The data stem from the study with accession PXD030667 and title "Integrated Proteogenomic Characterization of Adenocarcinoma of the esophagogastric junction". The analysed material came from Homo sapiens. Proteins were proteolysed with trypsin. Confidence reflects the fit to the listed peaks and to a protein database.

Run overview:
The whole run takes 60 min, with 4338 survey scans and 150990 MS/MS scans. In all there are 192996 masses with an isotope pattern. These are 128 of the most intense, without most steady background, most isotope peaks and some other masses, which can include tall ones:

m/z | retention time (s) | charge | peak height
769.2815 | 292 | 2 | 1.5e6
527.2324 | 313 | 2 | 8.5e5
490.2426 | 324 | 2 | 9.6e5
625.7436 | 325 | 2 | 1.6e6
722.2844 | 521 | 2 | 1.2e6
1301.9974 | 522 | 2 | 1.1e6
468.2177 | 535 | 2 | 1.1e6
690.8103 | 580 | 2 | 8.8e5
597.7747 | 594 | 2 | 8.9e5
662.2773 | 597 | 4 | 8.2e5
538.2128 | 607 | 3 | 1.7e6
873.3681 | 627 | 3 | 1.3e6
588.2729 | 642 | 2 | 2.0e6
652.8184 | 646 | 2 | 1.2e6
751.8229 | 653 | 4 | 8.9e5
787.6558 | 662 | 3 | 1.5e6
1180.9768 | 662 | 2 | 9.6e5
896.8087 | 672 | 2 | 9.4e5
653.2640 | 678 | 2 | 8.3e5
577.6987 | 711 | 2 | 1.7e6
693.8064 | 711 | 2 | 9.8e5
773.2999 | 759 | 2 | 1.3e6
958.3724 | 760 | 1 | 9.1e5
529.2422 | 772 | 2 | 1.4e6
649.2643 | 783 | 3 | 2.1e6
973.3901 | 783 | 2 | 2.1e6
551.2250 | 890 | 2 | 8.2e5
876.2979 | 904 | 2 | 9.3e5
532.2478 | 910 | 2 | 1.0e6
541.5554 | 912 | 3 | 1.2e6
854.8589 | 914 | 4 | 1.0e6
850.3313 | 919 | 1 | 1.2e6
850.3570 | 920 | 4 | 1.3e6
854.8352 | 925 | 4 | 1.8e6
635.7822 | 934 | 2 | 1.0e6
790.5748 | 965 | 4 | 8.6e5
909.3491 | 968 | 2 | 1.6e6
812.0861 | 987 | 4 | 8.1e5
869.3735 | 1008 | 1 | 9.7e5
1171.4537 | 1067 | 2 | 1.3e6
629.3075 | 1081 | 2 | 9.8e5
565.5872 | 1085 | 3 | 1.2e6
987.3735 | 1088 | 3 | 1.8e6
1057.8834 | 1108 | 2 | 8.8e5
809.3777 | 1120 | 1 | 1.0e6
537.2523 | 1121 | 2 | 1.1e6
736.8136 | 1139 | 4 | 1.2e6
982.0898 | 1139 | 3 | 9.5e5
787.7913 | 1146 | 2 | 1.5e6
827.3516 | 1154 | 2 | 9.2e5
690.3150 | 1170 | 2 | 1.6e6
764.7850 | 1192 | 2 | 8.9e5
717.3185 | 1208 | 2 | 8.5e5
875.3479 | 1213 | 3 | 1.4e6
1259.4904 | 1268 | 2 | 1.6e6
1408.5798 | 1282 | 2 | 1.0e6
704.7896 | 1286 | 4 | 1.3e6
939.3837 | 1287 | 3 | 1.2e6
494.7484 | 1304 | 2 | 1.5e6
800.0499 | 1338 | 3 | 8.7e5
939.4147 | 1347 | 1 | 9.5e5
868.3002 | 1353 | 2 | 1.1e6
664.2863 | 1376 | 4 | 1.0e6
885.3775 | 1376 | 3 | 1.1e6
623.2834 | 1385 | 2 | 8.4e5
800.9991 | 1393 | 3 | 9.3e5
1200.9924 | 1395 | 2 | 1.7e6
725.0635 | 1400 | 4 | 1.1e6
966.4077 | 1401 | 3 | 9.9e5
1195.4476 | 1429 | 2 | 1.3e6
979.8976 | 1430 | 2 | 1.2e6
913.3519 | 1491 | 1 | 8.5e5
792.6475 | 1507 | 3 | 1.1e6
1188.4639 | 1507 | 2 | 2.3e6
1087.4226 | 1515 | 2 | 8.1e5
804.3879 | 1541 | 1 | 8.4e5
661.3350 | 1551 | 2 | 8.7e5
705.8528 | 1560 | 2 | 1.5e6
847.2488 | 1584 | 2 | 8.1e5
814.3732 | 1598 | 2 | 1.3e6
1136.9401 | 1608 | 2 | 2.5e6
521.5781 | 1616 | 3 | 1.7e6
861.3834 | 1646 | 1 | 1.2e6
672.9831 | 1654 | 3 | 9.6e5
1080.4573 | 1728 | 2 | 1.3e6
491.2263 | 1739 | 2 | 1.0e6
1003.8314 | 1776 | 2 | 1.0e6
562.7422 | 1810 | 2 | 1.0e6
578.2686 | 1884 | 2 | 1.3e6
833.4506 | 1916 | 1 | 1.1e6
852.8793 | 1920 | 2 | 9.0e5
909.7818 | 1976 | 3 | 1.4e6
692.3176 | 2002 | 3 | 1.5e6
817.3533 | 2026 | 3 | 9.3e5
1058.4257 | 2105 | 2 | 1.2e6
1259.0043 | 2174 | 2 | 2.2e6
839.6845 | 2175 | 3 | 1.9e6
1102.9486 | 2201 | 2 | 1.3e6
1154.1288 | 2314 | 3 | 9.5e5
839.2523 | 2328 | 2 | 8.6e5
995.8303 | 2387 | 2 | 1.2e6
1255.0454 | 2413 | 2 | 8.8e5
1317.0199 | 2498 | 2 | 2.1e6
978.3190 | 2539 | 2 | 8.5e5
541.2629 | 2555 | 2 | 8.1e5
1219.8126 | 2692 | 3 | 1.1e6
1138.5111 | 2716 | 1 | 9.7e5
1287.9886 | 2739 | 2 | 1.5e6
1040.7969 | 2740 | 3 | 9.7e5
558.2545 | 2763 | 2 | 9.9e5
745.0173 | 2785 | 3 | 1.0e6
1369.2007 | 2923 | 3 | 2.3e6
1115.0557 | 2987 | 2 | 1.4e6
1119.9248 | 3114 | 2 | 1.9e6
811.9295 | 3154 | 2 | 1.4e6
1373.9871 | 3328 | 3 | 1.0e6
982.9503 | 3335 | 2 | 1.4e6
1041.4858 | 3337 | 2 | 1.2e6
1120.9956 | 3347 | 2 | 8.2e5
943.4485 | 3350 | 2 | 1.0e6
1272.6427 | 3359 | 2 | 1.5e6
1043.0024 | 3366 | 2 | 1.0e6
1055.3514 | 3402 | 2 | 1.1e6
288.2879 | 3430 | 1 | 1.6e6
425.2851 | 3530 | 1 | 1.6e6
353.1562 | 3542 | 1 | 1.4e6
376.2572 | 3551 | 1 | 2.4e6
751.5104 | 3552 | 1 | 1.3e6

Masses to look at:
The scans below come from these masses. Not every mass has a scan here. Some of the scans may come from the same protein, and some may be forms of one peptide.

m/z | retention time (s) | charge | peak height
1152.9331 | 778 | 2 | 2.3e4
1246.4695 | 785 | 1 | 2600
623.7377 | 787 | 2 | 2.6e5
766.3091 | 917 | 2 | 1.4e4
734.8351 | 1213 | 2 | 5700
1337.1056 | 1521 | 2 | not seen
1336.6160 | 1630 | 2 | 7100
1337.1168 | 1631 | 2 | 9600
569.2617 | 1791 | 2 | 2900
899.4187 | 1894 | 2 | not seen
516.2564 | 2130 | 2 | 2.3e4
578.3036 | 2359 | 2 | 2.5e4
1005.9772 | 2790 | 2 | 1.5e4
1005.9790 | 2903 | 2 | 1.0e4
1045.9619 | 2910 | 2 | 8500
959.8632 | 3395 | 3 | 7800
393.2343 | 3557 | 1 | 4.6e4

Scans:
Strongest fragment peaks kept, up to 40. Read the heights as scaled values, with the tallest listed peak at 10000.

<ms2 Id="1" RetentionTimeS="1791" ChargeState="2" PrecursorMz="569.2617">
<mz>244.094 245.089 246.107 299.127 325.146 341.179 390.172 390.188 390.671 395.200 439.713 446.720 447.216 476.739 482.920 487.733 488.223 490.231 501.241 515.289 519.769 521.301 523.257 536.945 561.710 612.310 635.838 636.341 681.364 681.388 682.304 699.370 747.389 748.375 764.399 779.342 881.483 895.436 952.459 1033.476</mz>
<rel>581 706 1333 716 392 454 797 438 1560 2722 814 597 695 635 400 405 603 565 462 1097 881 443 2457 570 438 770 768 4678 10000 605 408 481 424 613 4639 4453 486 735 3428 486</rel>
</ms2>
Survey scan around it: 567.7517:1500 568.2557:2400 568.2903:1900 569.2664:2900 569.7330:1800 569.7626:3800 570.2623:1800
Best hit: TGSLPS[Phospho]PSGVR
Chance of being right: 0.95
Other possibilities: none
Ions assigned: 515.289 = y5; 682.304 = y6; 779.342 = y7; 390.172 = y7++; 446.720 = y8++; 490.231 = y9++; 246.107 = b3; 681.364 = y7-H3PO4; 881.483 = y9-H3PO4; 341.179 = b4-H2O

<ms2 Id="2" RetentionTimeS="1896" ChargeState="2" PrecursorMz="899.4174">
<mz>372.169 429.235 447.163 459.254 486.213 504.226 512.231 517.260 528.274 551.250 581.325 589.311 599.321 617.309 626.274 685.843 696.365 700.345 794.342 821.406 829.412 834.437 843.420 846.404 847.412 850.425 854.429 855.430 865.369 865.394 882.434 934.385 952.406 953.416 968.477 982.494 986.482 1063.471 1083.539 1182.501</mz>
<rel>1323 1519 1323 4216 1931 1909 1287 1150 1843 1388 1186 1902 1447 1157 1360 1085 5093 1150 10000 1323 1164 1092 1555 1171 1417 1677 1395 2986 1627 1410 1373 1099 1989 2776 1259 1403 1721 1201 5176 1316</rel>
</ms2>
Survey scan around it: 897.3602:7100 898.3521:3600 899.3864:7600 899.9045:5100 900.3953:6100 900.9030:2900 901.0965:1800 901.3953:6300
Best hit: LDTSSLTQSAPAS[Phospho]PTNK
Chance of being right: 0.98
Other possibilities: none
Ions assigned: 459.254 = y4; 794.342 = y7; 865.369 = y8; 952.406 = y9; 504.226 = b5; 617.309 = b6; 846.404 = b8; 528.274 = y5-H3PO4; 599.321 = y6-H3PO4; 696.365 = y7-H3PO4; 854.429 = y9-H3PO4; 934.385 = y9-H2O; 982.494 = y10-H3PO4; 685.843 = y14-H3PO4++; 486.213 = b5-H2O; 700.345 = b7-H2O; 986.482 = b10-H2O; 1083.539 = b11-H2O; 589.311 = a6; 850.425 = p-H3PO4++

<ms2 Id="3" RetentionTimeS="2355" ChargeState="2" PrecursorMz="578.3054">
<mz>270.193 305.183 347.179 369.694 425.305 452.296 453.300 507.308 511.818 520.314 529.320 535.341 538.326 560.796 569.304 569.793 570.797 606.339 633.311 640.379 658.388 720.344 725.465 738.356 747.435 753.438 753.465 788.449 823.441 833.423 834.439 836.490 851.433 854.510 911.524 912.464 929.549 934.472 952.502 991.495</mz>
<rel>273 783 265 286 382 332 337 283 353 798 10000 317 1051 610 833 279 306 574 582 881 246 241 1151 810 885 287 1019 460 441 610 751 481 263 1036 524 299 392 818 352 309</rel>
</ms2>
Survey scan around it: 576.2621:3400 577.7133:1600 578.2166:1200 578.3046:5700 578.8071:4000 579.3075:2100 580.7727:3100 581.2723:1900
Best hit: RLS[Phospho]ITSLTGK
Chance of being right: 0.98
Other possibilities: none
Ions assigned: 305.183 = y3; 606.339 = y6; 270.193 = b2; 738.356 = b6; 851.433 = b7; 952.502 = b8; 788.449 = y8-H3PO4; 452.296 = b4-H3PO4; 633.311 = b5-H2O; 640.379 = b6-H3PO4; 720.344 = b6-H2O; 753.465 = b7-H3PO4; 833.423 = b7-H2O; 854.510 = b8-H3PO4; 934.472 = b8-H2O; 911.524 = b9-H3PO4; 991.495 = b9-H2O; 823.441 = a7; 529.320 = p-H3PO4++; 569.304 = p-H2O++; 569.793 = p-NH3++

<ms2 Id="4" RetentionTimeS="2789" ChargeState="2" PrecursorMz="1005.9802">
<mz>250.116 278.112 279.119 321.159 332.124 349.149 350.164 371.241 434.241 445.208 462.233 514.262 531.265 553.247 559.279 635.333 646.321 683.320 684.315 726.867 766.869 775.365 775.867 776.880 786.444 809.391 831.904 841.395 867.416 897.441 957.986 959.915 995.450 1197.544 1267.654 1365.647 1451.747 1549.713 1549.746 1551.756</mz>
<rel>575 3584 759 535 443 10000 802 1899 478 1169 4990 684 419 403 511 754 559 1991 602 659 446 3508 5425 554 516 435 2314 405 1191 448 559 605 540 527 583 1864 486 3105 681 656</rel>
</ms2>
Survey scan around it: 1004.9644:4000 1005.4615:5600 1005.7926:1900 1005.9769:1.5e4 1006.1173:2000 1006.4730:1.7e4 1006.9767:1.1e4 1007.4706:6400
Best hit: NYALPSPATTEGGSLT[Phospho]PVR
Chance of being right: 0.80
Other possibilities: NYALPSPATTEGGS[Phospho]LTPVR (prob. 0.15)
Positional isomers that this scan does not fully resolve.
Ions assigned for the first candidate: 371.241 = y3; 809.391 = y7; 995.450 = y9; 1197.544 = y11; 1365.647 = y13; 683.320 = y13++; 1549.713 = y15; 775.365 = y15++; 831.904 = y16++; 867.416 = y17++; 278.112 = b2; 349.149 = b3; 462.233 = b4; 559.279 = b5; 646.321 = b6; 1267.654 = y13-H3PO4; 1451.747 = y15-H3PO4; 332.124 = b3-NH3; 445.208 = b4-NH3; 897.441 = b9-H2O; 250.116 = a2; 321.159 = a3; 775.867 = y15++ isotope

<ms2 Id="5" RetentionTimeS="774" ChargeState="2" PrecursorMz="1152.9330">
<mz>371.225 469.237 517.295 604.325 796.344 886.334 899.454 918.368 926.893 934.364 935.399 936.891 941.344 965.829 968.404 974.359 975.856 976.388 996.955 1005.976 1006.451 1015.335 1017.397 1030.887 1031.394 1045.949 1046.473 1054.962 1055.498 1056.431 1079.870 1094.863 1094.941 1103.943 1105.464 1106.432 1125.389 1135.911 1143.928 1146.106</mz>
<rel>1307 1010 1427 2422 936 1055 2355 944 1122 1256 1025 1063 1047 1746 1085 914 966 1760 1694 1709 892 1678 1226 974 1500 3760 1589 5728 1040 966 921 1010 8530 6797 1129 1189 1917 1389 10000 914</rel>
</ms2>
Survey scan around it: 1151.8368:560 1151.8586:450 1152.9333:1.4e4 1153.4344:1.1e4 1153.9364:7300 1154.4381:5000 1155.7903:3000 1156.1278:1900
Best hit: EKPNSGGTKS[Phospho]DS[Phospho]AS[Phospho]DSQEIK
Chance of being right: 0.45
Other possibilities: EKPNS[Phospho]GGTKS[Phospho]DSAS[Phospho]DSQEIK (prob. 0.10); EKPNS[Phospho]GGTKSDS[Phospho]AS[Phospho]DSQEIK (prob. 0.05); EKPNS[Phospho]GGTKS[Phospho]DS[Phospho]ASDSQEIK (prob. 0.05)
Positional isomers that this scan does not fully resolve.
Ions assigned for the first candidate: 517.295 = y4; 604.325 = y5; 469.237 = b4; 899.454 = b9; 1079.870 = b19++; 371.225 = y3-H2O; 1030.887 = b19-H3PO4++; 1103.943 = p-H3PO4++; 1143.928 = p-H2O++; 1031.394 = b19-H3PO4++ isotope

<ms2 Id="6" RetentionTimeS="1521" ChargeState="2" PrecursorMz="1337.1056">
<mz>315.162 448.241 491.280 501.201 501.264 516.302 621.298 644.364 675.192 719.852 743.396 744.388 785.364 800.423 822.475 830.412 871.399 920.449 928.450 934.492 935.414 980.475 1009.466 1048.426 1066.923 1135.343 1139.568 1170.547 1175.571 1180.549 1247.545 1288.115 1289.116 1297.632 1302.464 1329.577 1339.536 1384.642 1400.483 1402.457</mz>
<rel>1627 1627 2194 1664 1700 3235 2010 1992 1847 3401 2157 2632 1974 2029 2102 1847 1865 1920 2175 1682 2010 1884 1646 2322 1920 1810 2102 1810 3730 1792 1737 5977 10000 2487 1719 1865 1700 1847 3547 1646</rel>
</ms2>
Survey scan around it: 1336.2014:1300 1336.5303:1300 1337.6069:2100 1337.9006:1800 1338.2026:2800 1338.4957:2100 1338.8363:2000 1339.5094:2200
Best hit: GVHIHQAGGS[Phospho]PPASSTSSSSLTNDVAK as its M+1 isotope
Chance of being right: 0.15
Other possibilities: GVHIHQAGGSPPASSTSS[Phospho]SSLTNDVAK as its M+1 isotope (prob. 0.10); GVHIHQAGGSPPASS[Phospho]TSSSSLTNDVAK as its M+1 isotope (prob. 0.05); GVHIHQAGGSPPAS[Phospho]STSSSSLTNDVAK as its M+1 isotope (prob. 0.05)
Positional isomers that this scan does not fully resolve.
Ions assigned for the first candidate: 934.492 = y9; 743.396 = b7; 800.423 = b8; 830.412 = y8-NH3

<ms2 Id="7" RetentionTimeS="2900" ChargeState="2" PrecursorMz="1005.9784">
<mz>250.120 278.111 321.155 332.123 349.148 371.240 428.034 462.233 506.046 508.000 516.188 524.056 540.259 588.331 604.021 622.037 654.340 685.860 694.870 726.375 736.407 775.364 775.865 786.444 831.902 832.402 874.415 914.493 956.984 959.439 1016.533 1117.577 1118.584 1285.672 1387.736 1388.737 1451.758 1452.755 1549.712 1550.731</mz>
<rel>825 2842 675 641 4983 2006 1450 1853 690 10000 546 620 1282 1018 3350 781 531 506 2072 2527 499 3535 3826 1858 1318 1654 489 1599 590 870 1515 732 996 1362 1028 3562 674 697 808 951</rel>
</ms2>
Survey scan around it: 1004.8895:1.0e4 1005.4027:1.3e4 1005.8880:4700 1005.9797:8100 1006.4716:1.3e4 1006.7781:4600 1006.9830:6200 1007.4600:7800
Best hit: NYALPS[Phospho]PATTEGGSLTPVR
Chance of being right: 0.90
Other possibilities: none
Ions assigned: 371.240 = y3; 786.444 = y8; 1016.533 = y10; 1117.577 = y11; 1285.672 = y13; 1549.712 = y15; 775.364 = y15++; 831.902 = y16++; 278.111 = b2; 349.148 = b3; 462.233 = b4; 1451.758 = y15-H3PO4; 726.375 = y15-H3PO4++; 332.123 = b3-NH3; 250.120 = a2; 321.155 = a3; 956.984 = p-H3PO4++; 775.865 = y15++ isotope; 832.402 = y16++ isotope; 1118.584 = y11 isotope; 1452.755 = y15-H3PO4 isotope

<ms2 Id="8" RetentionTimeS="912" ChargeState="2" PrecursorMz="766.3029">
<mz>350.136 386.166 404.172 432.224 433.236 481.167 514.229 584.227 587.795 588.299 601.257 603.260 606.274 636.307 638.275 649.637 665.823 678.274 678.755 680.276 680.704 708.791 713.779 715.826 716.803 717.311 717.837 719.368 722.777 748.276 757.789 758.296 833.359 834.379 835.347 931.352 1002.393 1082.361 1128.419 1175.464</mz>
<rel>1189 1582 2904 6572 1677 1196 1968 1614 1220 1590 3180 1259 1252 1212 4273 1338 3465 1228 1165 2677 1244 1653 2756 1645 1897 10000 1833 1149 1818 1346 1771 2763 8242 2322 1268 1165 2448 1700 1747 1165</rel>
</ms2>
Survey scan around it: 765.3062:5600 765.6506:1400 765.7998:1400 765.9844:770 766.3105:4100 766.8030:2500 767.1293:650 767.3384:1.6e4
Best hit: ASSSAQS[Phospho]PC[Carbamidomethyl]GSPGMK
Chance of being right: 0.75
Other possibilities: none
Ions assigned: 432.224 = y4; 833.359 = y8; 1128.419 = y10; 404.172 = b5; 638.275 = y13-H3PO4++; 678.755 = y13-NH3++; 386.166 = b5-H2O; 514.229 = b6-H2O; 601.257 = b7-H3PO4; 1002.393 = b11-H3PO4; 1082.361 = b11-H2O; 717.311 = p-H3PO4++; 757.789 = p-NH3++; 758.296 = p-NH3++ isotope

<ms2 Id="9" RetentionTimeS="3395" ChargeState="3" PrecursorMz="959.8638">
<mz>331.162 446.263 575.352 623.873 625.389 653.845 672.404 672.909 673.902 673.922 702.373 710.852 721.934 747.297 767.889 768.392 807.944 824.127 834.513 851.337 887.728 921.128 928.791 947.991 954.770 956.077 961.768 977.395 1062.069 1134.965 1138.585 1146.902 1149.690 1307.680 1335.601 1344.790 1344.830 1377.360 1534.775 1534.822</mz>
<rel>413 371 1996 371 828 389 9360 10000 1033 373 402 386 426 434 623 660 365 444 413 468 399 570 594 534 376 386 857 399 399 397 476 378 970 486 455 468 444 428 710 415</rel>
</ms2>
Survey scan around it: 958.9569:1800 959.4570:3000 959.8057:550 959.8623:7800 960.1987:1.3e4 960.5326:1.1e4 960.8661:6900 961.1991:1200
Best hit: DIPAPS[Phospho]PPLPLLSGVPPPPPLPPPPPIK
Chance of being right: 0.40
Other possibilities: DIPAPSPPLPLLS[Phospho]GVPPPPPLPPPPPIK (prob. 0.15)
Positional isomers that this scan does not fully resolve.
Ions assigned for the first candidate: 1149.690 = y11; 575.352 = y11++; 623.873 = y12++; 672.404 = y13++; 721.934 = y14++; 1534.775 = b15; 672.909 = y13++ isotope

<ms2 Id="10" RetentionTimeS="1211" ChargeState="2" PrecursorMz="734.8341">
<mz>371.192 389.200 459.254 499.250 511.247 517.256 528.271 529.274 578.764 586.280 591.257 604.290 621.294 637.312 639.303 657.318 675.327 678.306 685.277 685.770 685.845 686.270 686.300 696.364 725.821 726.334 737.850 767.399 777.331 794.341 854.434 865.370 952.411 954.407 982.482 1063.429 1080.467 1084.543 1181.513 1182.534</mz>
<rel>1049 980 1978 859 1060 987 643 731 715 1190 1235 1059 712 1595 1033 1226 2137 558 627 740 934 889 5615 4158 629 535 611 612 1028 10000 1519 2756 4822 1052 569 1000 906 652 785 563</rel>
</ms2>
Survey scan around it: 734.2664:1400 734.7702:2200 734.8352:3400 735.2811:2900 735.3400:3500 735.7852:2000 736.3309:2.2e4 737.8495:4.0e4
Relative to scan 2, this peptide measures about 329.17 Da lighter. Recurring here: scan 2's y4, y7, y8 and y9.
Best hit: SSLTQSAPAS[Phospho]PTNK
Chance of being right: 0.99
Other possibilities: none
Ions assigned: 459.254 = y4; 794.341 = y7; 865.370 = y8; 952.411 = y9; 1080.467 = y10; 1181.513 = y11; 591.257 = y11++; 389.200 = b4; 517.256 = b5; 604.290 = b6; 675.327 = b7; 528.271 = y5-H3PO4; 696.364 = y7-H3PO4; 767.399 = y8-H3PO4; 854.434 = y9-H3PO4; 982.482 = y10-H3PO4; 1063.429 = y10-NH3; 371.192 = b4-H2O; 499.250 = b5-H2O; 586.280 = b6-H2O; 657.318 = b7-H2O; 685.845 = p-H3PO4++; 725.821 = p-H2O++

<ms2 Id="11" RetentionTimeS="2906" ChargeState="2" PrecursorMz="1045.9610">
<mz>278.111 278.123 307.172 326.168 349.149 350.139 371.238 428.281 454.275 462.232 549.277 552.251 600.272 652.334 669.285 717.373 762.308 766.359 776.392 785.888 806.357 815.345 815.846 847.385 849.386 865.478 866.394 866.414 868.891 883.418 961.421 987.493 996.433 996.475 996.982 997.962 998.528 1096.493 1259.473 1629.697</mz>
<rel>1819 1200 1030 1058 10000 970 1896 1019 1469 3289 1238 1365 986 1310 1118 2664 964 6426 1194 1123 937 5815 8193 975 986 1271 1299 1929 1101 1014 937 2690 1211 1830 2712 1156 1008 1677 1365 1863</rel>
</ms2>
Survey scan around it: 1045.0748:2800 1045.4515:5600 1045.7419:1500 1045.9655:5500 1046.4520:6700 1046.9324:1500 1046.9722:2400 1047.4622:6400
Against scan 7, this peptide measures about 79.97 Da heavier. The peaks in common include scan 7's b2, b3, b4 and y3. Shifted by that mass, divided by the ion's charge: that scan's y8 to 866.414, y10 to 1096.493, y15 to 1629.697, y15++ to 815.345.
Best hit: NYALPS[Phospho]PATTEGGSLT[Phospho]PVR
Chance of being right: 0.80
Other possibilities: NYALPSPAT[Phospho]TEGGSLT[Phospho]PVR (prob. 0.05)
Positional isomers that this scan does not fully resolve.
Ions assigned for the first candidate: 371.238 = y3; 552.251 = y4; 866.414 = y8; 1096.493 = y10; 1629.697 = y15; 815.345 = y15++; 278.111 = b2; 349.149 = b3; 462.232 = b4; 454.275 = y4-H3PO4; 849.386 = y8-NH3; 998.528 = y10-H3PO4; 766.359 = y15-H3PO4++; 815.846 = y15++ isotope

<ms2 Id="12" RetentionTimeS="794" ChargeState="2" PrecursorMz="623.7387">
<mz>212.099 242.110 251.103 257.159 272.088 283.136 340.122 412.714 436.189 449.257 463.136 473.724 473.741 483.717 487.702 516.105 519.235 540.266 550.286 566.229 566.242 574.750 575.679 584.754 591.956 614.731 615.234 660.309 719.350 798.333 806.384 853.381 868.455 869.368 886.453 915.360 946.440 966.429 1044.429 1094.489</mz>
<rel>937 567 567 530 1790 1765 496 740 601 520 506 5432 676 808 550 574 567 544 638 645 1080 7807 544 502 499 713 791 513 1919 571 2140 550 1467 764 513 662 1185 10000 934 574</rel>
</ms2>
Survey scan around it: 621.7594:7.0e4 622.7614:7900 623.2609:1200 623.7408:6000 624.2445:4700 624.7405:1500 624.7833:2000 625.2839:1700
Best hit: SDS[Phospho]ASDSQEIK
Chance of being right: 0.85
Other possibilities: none
Ions assigned: 719.350 = y6; 806.384 = y7; 1044.429 = y9; 946.440 = y9-H3PO4; 473.724 = y9-H3PO4++; 272.088 = b3-H3PO4; 574.750 = p-H3PO4++; 614.731 = p-H2O++; 615.234 = p-NH3++

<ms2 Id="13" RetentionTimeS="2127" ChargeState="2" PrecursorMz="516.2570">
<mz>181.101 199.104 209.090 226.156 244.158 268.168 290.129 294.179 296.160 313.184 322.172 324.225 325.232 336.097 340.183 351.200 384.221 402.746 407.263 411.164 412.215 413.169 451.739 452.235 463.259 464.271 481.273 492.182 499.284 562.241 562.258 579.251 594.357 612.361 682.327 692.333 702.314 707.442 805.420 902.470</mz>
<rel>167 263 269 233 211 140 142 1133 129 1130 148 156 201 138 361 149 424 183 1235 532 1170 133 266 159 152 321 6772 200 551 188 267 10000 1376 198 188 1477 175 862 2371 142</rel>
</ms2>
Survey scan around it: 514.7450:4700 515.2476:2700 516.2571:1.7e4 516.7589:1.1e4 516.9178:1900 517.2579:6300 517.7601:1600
Best hit: EPLIPAS[Phospho]PK
Chance of being right: 0.99
Other possibilities: none
Ions assigned: 411.164 = y3; 579.251 = y5; 290.129 = y5++; 692.333 = y6; 805.420 = y7; 902.470 = y8; 451.739 = y8++; 340.183 = b3; 226.156 = y2-H2O; 313.184 = y3-H3PO4; 384.221 = y4-H3PO4; 481.273 = y5-H3PO4; 594.357 = y6-H3PO4; 707.442 = y7-H3PO4; 402.746 = y8-H3PO4++; 209.090 = b2-H2O; 322.172 = b3-H2O; 199.104 = a2; 324.225 = int(PLI)

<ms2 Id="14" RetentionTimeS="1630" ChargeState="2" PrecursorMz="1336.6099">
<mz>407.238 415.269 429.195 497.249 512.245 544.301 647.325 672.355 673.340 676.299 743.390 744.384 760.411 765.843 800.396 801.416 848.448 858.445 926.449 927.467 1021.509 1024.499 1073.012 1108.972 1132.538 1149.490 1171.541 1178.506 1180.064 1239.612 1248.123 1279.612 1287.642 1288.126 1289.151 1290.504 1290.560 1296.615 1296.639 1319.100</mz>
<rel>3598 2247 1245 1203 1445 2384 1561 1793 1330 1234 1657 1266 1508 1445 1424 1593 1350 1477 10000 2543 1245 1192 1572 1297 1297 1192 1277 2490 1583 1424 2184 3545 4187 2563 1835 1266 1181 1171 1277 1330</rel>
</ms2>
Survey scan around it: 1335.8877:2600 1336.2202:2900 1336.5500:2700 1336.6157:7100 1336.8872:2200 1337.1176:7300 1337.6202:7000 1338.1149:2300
Best hit: GVHIHQAGGS[Phospho]PPASSTSSSSLTNDVAK
Chance of being right: 0.35
Other possibilities: GVHIHQAGGSPPAS[Phospho]STSSSSLTNDVAK (prob. 0.25); GVHIHQAGGSPPASSTS[Phospho]SSSLTNDVAK (prob. 0.15); GVHIHQAGGSPPASS[Phospho]TSSSSLTNDVAK (prob. 0.05)
Positional isomers that this scan does not fully resolve.
Ions assigned for the first candidate: 647.325 = y6; 760.411 = y7; 1021.509 = y10; 1296.615 = y13; 407.238 = b4; 544.301 = b5; 672.355 = b6; 743.390 = b7; 1178.506 = b24++; 1279.612 = y13-NH3; 926.449 = b10-H3PO4; 1287.642 = p-H3PO4++

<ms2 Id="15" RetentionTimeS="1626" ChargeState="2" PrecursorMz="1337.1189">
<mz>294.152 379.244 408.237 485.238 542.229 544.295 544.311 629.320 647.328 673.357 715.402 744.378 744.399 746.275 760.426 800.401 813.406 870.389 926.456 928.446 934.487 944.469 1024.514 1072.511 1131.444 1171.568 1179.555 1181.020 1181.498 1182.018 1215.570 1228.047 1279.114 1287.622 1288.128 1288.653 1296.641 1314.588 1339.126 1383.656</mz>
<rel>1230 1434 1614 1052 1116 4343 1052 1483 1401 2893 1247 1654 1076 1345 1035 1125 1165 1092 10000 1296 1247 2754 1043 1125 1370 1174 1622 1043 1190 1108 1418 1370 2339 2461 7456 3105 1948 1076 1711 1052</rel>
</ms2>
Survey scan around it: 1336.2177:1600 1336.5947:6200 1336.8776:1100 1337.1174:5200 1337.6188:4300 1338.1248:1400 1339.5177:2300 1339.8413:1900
Best hit: GVHIHQAGGSPPASSTSS[Phospho]SSLTNDVAK as its M+1 isotope
Chance of being right: 0.35
Other possibilities: GVHIHQAGGSPPASSTS[Phospho]SSSLTNDVAK as its M+1 isotope (prob. 0.15); GVHIHQAGGSPPASST[Phospho]SSSSLTNDVAK as its M+1 isotope (prob. 0.10); GVHIHQAGGS[Phospho]PPASSTSSSSLTNDVAK as its M+1 isotope (prob. 0.05)
Positional isomers that this scan does not fully resolve.
Ions assigned for the first candidate: 647.328 = y6; 760.426 = y7; 934.487 = y9; 294.152 = b3; 544.295 = b5; 800.401 = b8; 944.469 = b10; 1296.641 = b14; 1383.656 = b15; 1228.047 = b25++; 629.320 = y6-H2O; 1181.020 = y24-H2O++; 926.456 = b10-H2O; 1024.514 = b11-NH3; 1287.622 = p-H3PO4++; 1288.128 = p-H3PO4++ isotope

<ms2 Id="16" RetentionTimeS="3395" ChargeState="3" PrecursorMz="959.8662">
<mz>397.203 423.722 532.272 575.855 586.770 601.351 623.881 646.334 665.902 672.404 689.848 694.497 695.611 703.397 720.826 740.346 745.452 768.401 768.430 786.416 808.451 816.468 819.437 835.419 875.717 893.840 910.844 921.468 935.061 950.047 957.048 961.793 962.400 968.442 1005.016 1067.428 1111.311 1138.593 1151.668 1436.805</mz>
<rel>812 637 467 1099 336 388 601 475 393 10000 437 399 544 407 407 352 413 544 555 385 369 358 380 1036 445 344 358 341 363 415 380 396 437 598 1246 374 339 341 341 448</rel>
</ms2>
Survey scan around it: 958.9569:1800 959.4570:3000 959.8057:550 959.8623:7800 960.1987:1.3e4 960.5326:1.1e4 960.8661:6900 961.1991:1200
Best hit: DIPAPS[Phospho]PPLPLLSGVPPPPPLPPPPPIK
Chance of being right: 0.60
Other possibilities: none
Ions assigned: 745.452 = y7; 623.881 = y12++; 672.404 = y13++; 397.203 = b4; 968.442 = b9; 1436.805 = b15-H3PO4

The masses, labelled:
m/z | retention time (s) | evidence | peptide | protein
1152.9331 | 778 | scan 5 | EKPNSGGTKS[Phospho]DS[Phospho]AS[Phospho]DSQEIK (only a guess) | NMT2, if the peptide is right
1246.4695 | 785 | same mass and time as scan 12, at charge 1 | SDS[Phospho]ASDSQEIK | NMT2
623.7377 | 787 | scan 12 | SDS[Phospho]ASDSQEIK | NMT2
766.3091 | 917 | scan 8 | ASSSAQS[Phospho]PC[Carbamidomethyl]GSPGMK (uncertain) | CCDC88A, if the peptide is right
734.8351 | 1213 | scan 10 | SSLTQSAPAS[Phospho]PTNK | RPTOR
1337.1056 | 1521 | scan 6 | GVHIHQAGGS[Phospho]PPASSTSSSSLTNDVAK as its M+1 isotope (only a guess) | RPTOR, if the peptide is right
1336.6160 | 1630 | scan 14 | GVHIHQAGGS[Phospho]PPASSTSSSSLTNDVAK (site uncertain) | RPTOR
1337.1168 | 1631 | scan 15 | GVHIHQAGGSPPASSTSS[Phospho]SSLTNDVAK as its M+1 isotope (only a guess) | RPTOR, if the peptide is right
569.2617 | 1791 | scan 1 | TGSLPS[Phospho]PSGVR | EML1
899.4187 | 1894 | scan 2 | LDTSSLTQSAPAS[Phospho]PTNK | RPTOR
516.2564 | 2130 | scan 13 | EPLIPAS[Phospho]PK | FHOD1
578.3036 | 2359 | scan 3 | RLS[Phospho]ITSLTGK | DENND5B
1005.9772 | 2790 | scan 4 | NYALPSPATTEGGSLT[Phospho]PVR (site uncertain) | RPTOR
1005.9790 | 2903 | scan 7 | NYALPS[Phospho]PATTEGGSLTPVR | RPTOR
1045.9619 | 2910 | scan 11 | NYALPS[Phospho]PATTEGGSLT[Phospho]PVR (site uncertain) | RPTOR
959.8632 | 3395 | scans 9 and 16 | DIPAPS[Phospho]PPLPLLSGVPPPPPLPPPPPIK (uncertain) | FHOD1, if the peptide is right
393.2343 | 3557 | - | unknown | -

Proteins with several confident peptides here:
- Scans 2, 4, 7, 10, 11 and 14: 4 peptides of Regulatory-associated protein of mTOR (RPTOR, Q8N122). These scans cover residues 691-709 and 851-894 of its 1335 residues. Scans 6 and 15 may belong here too.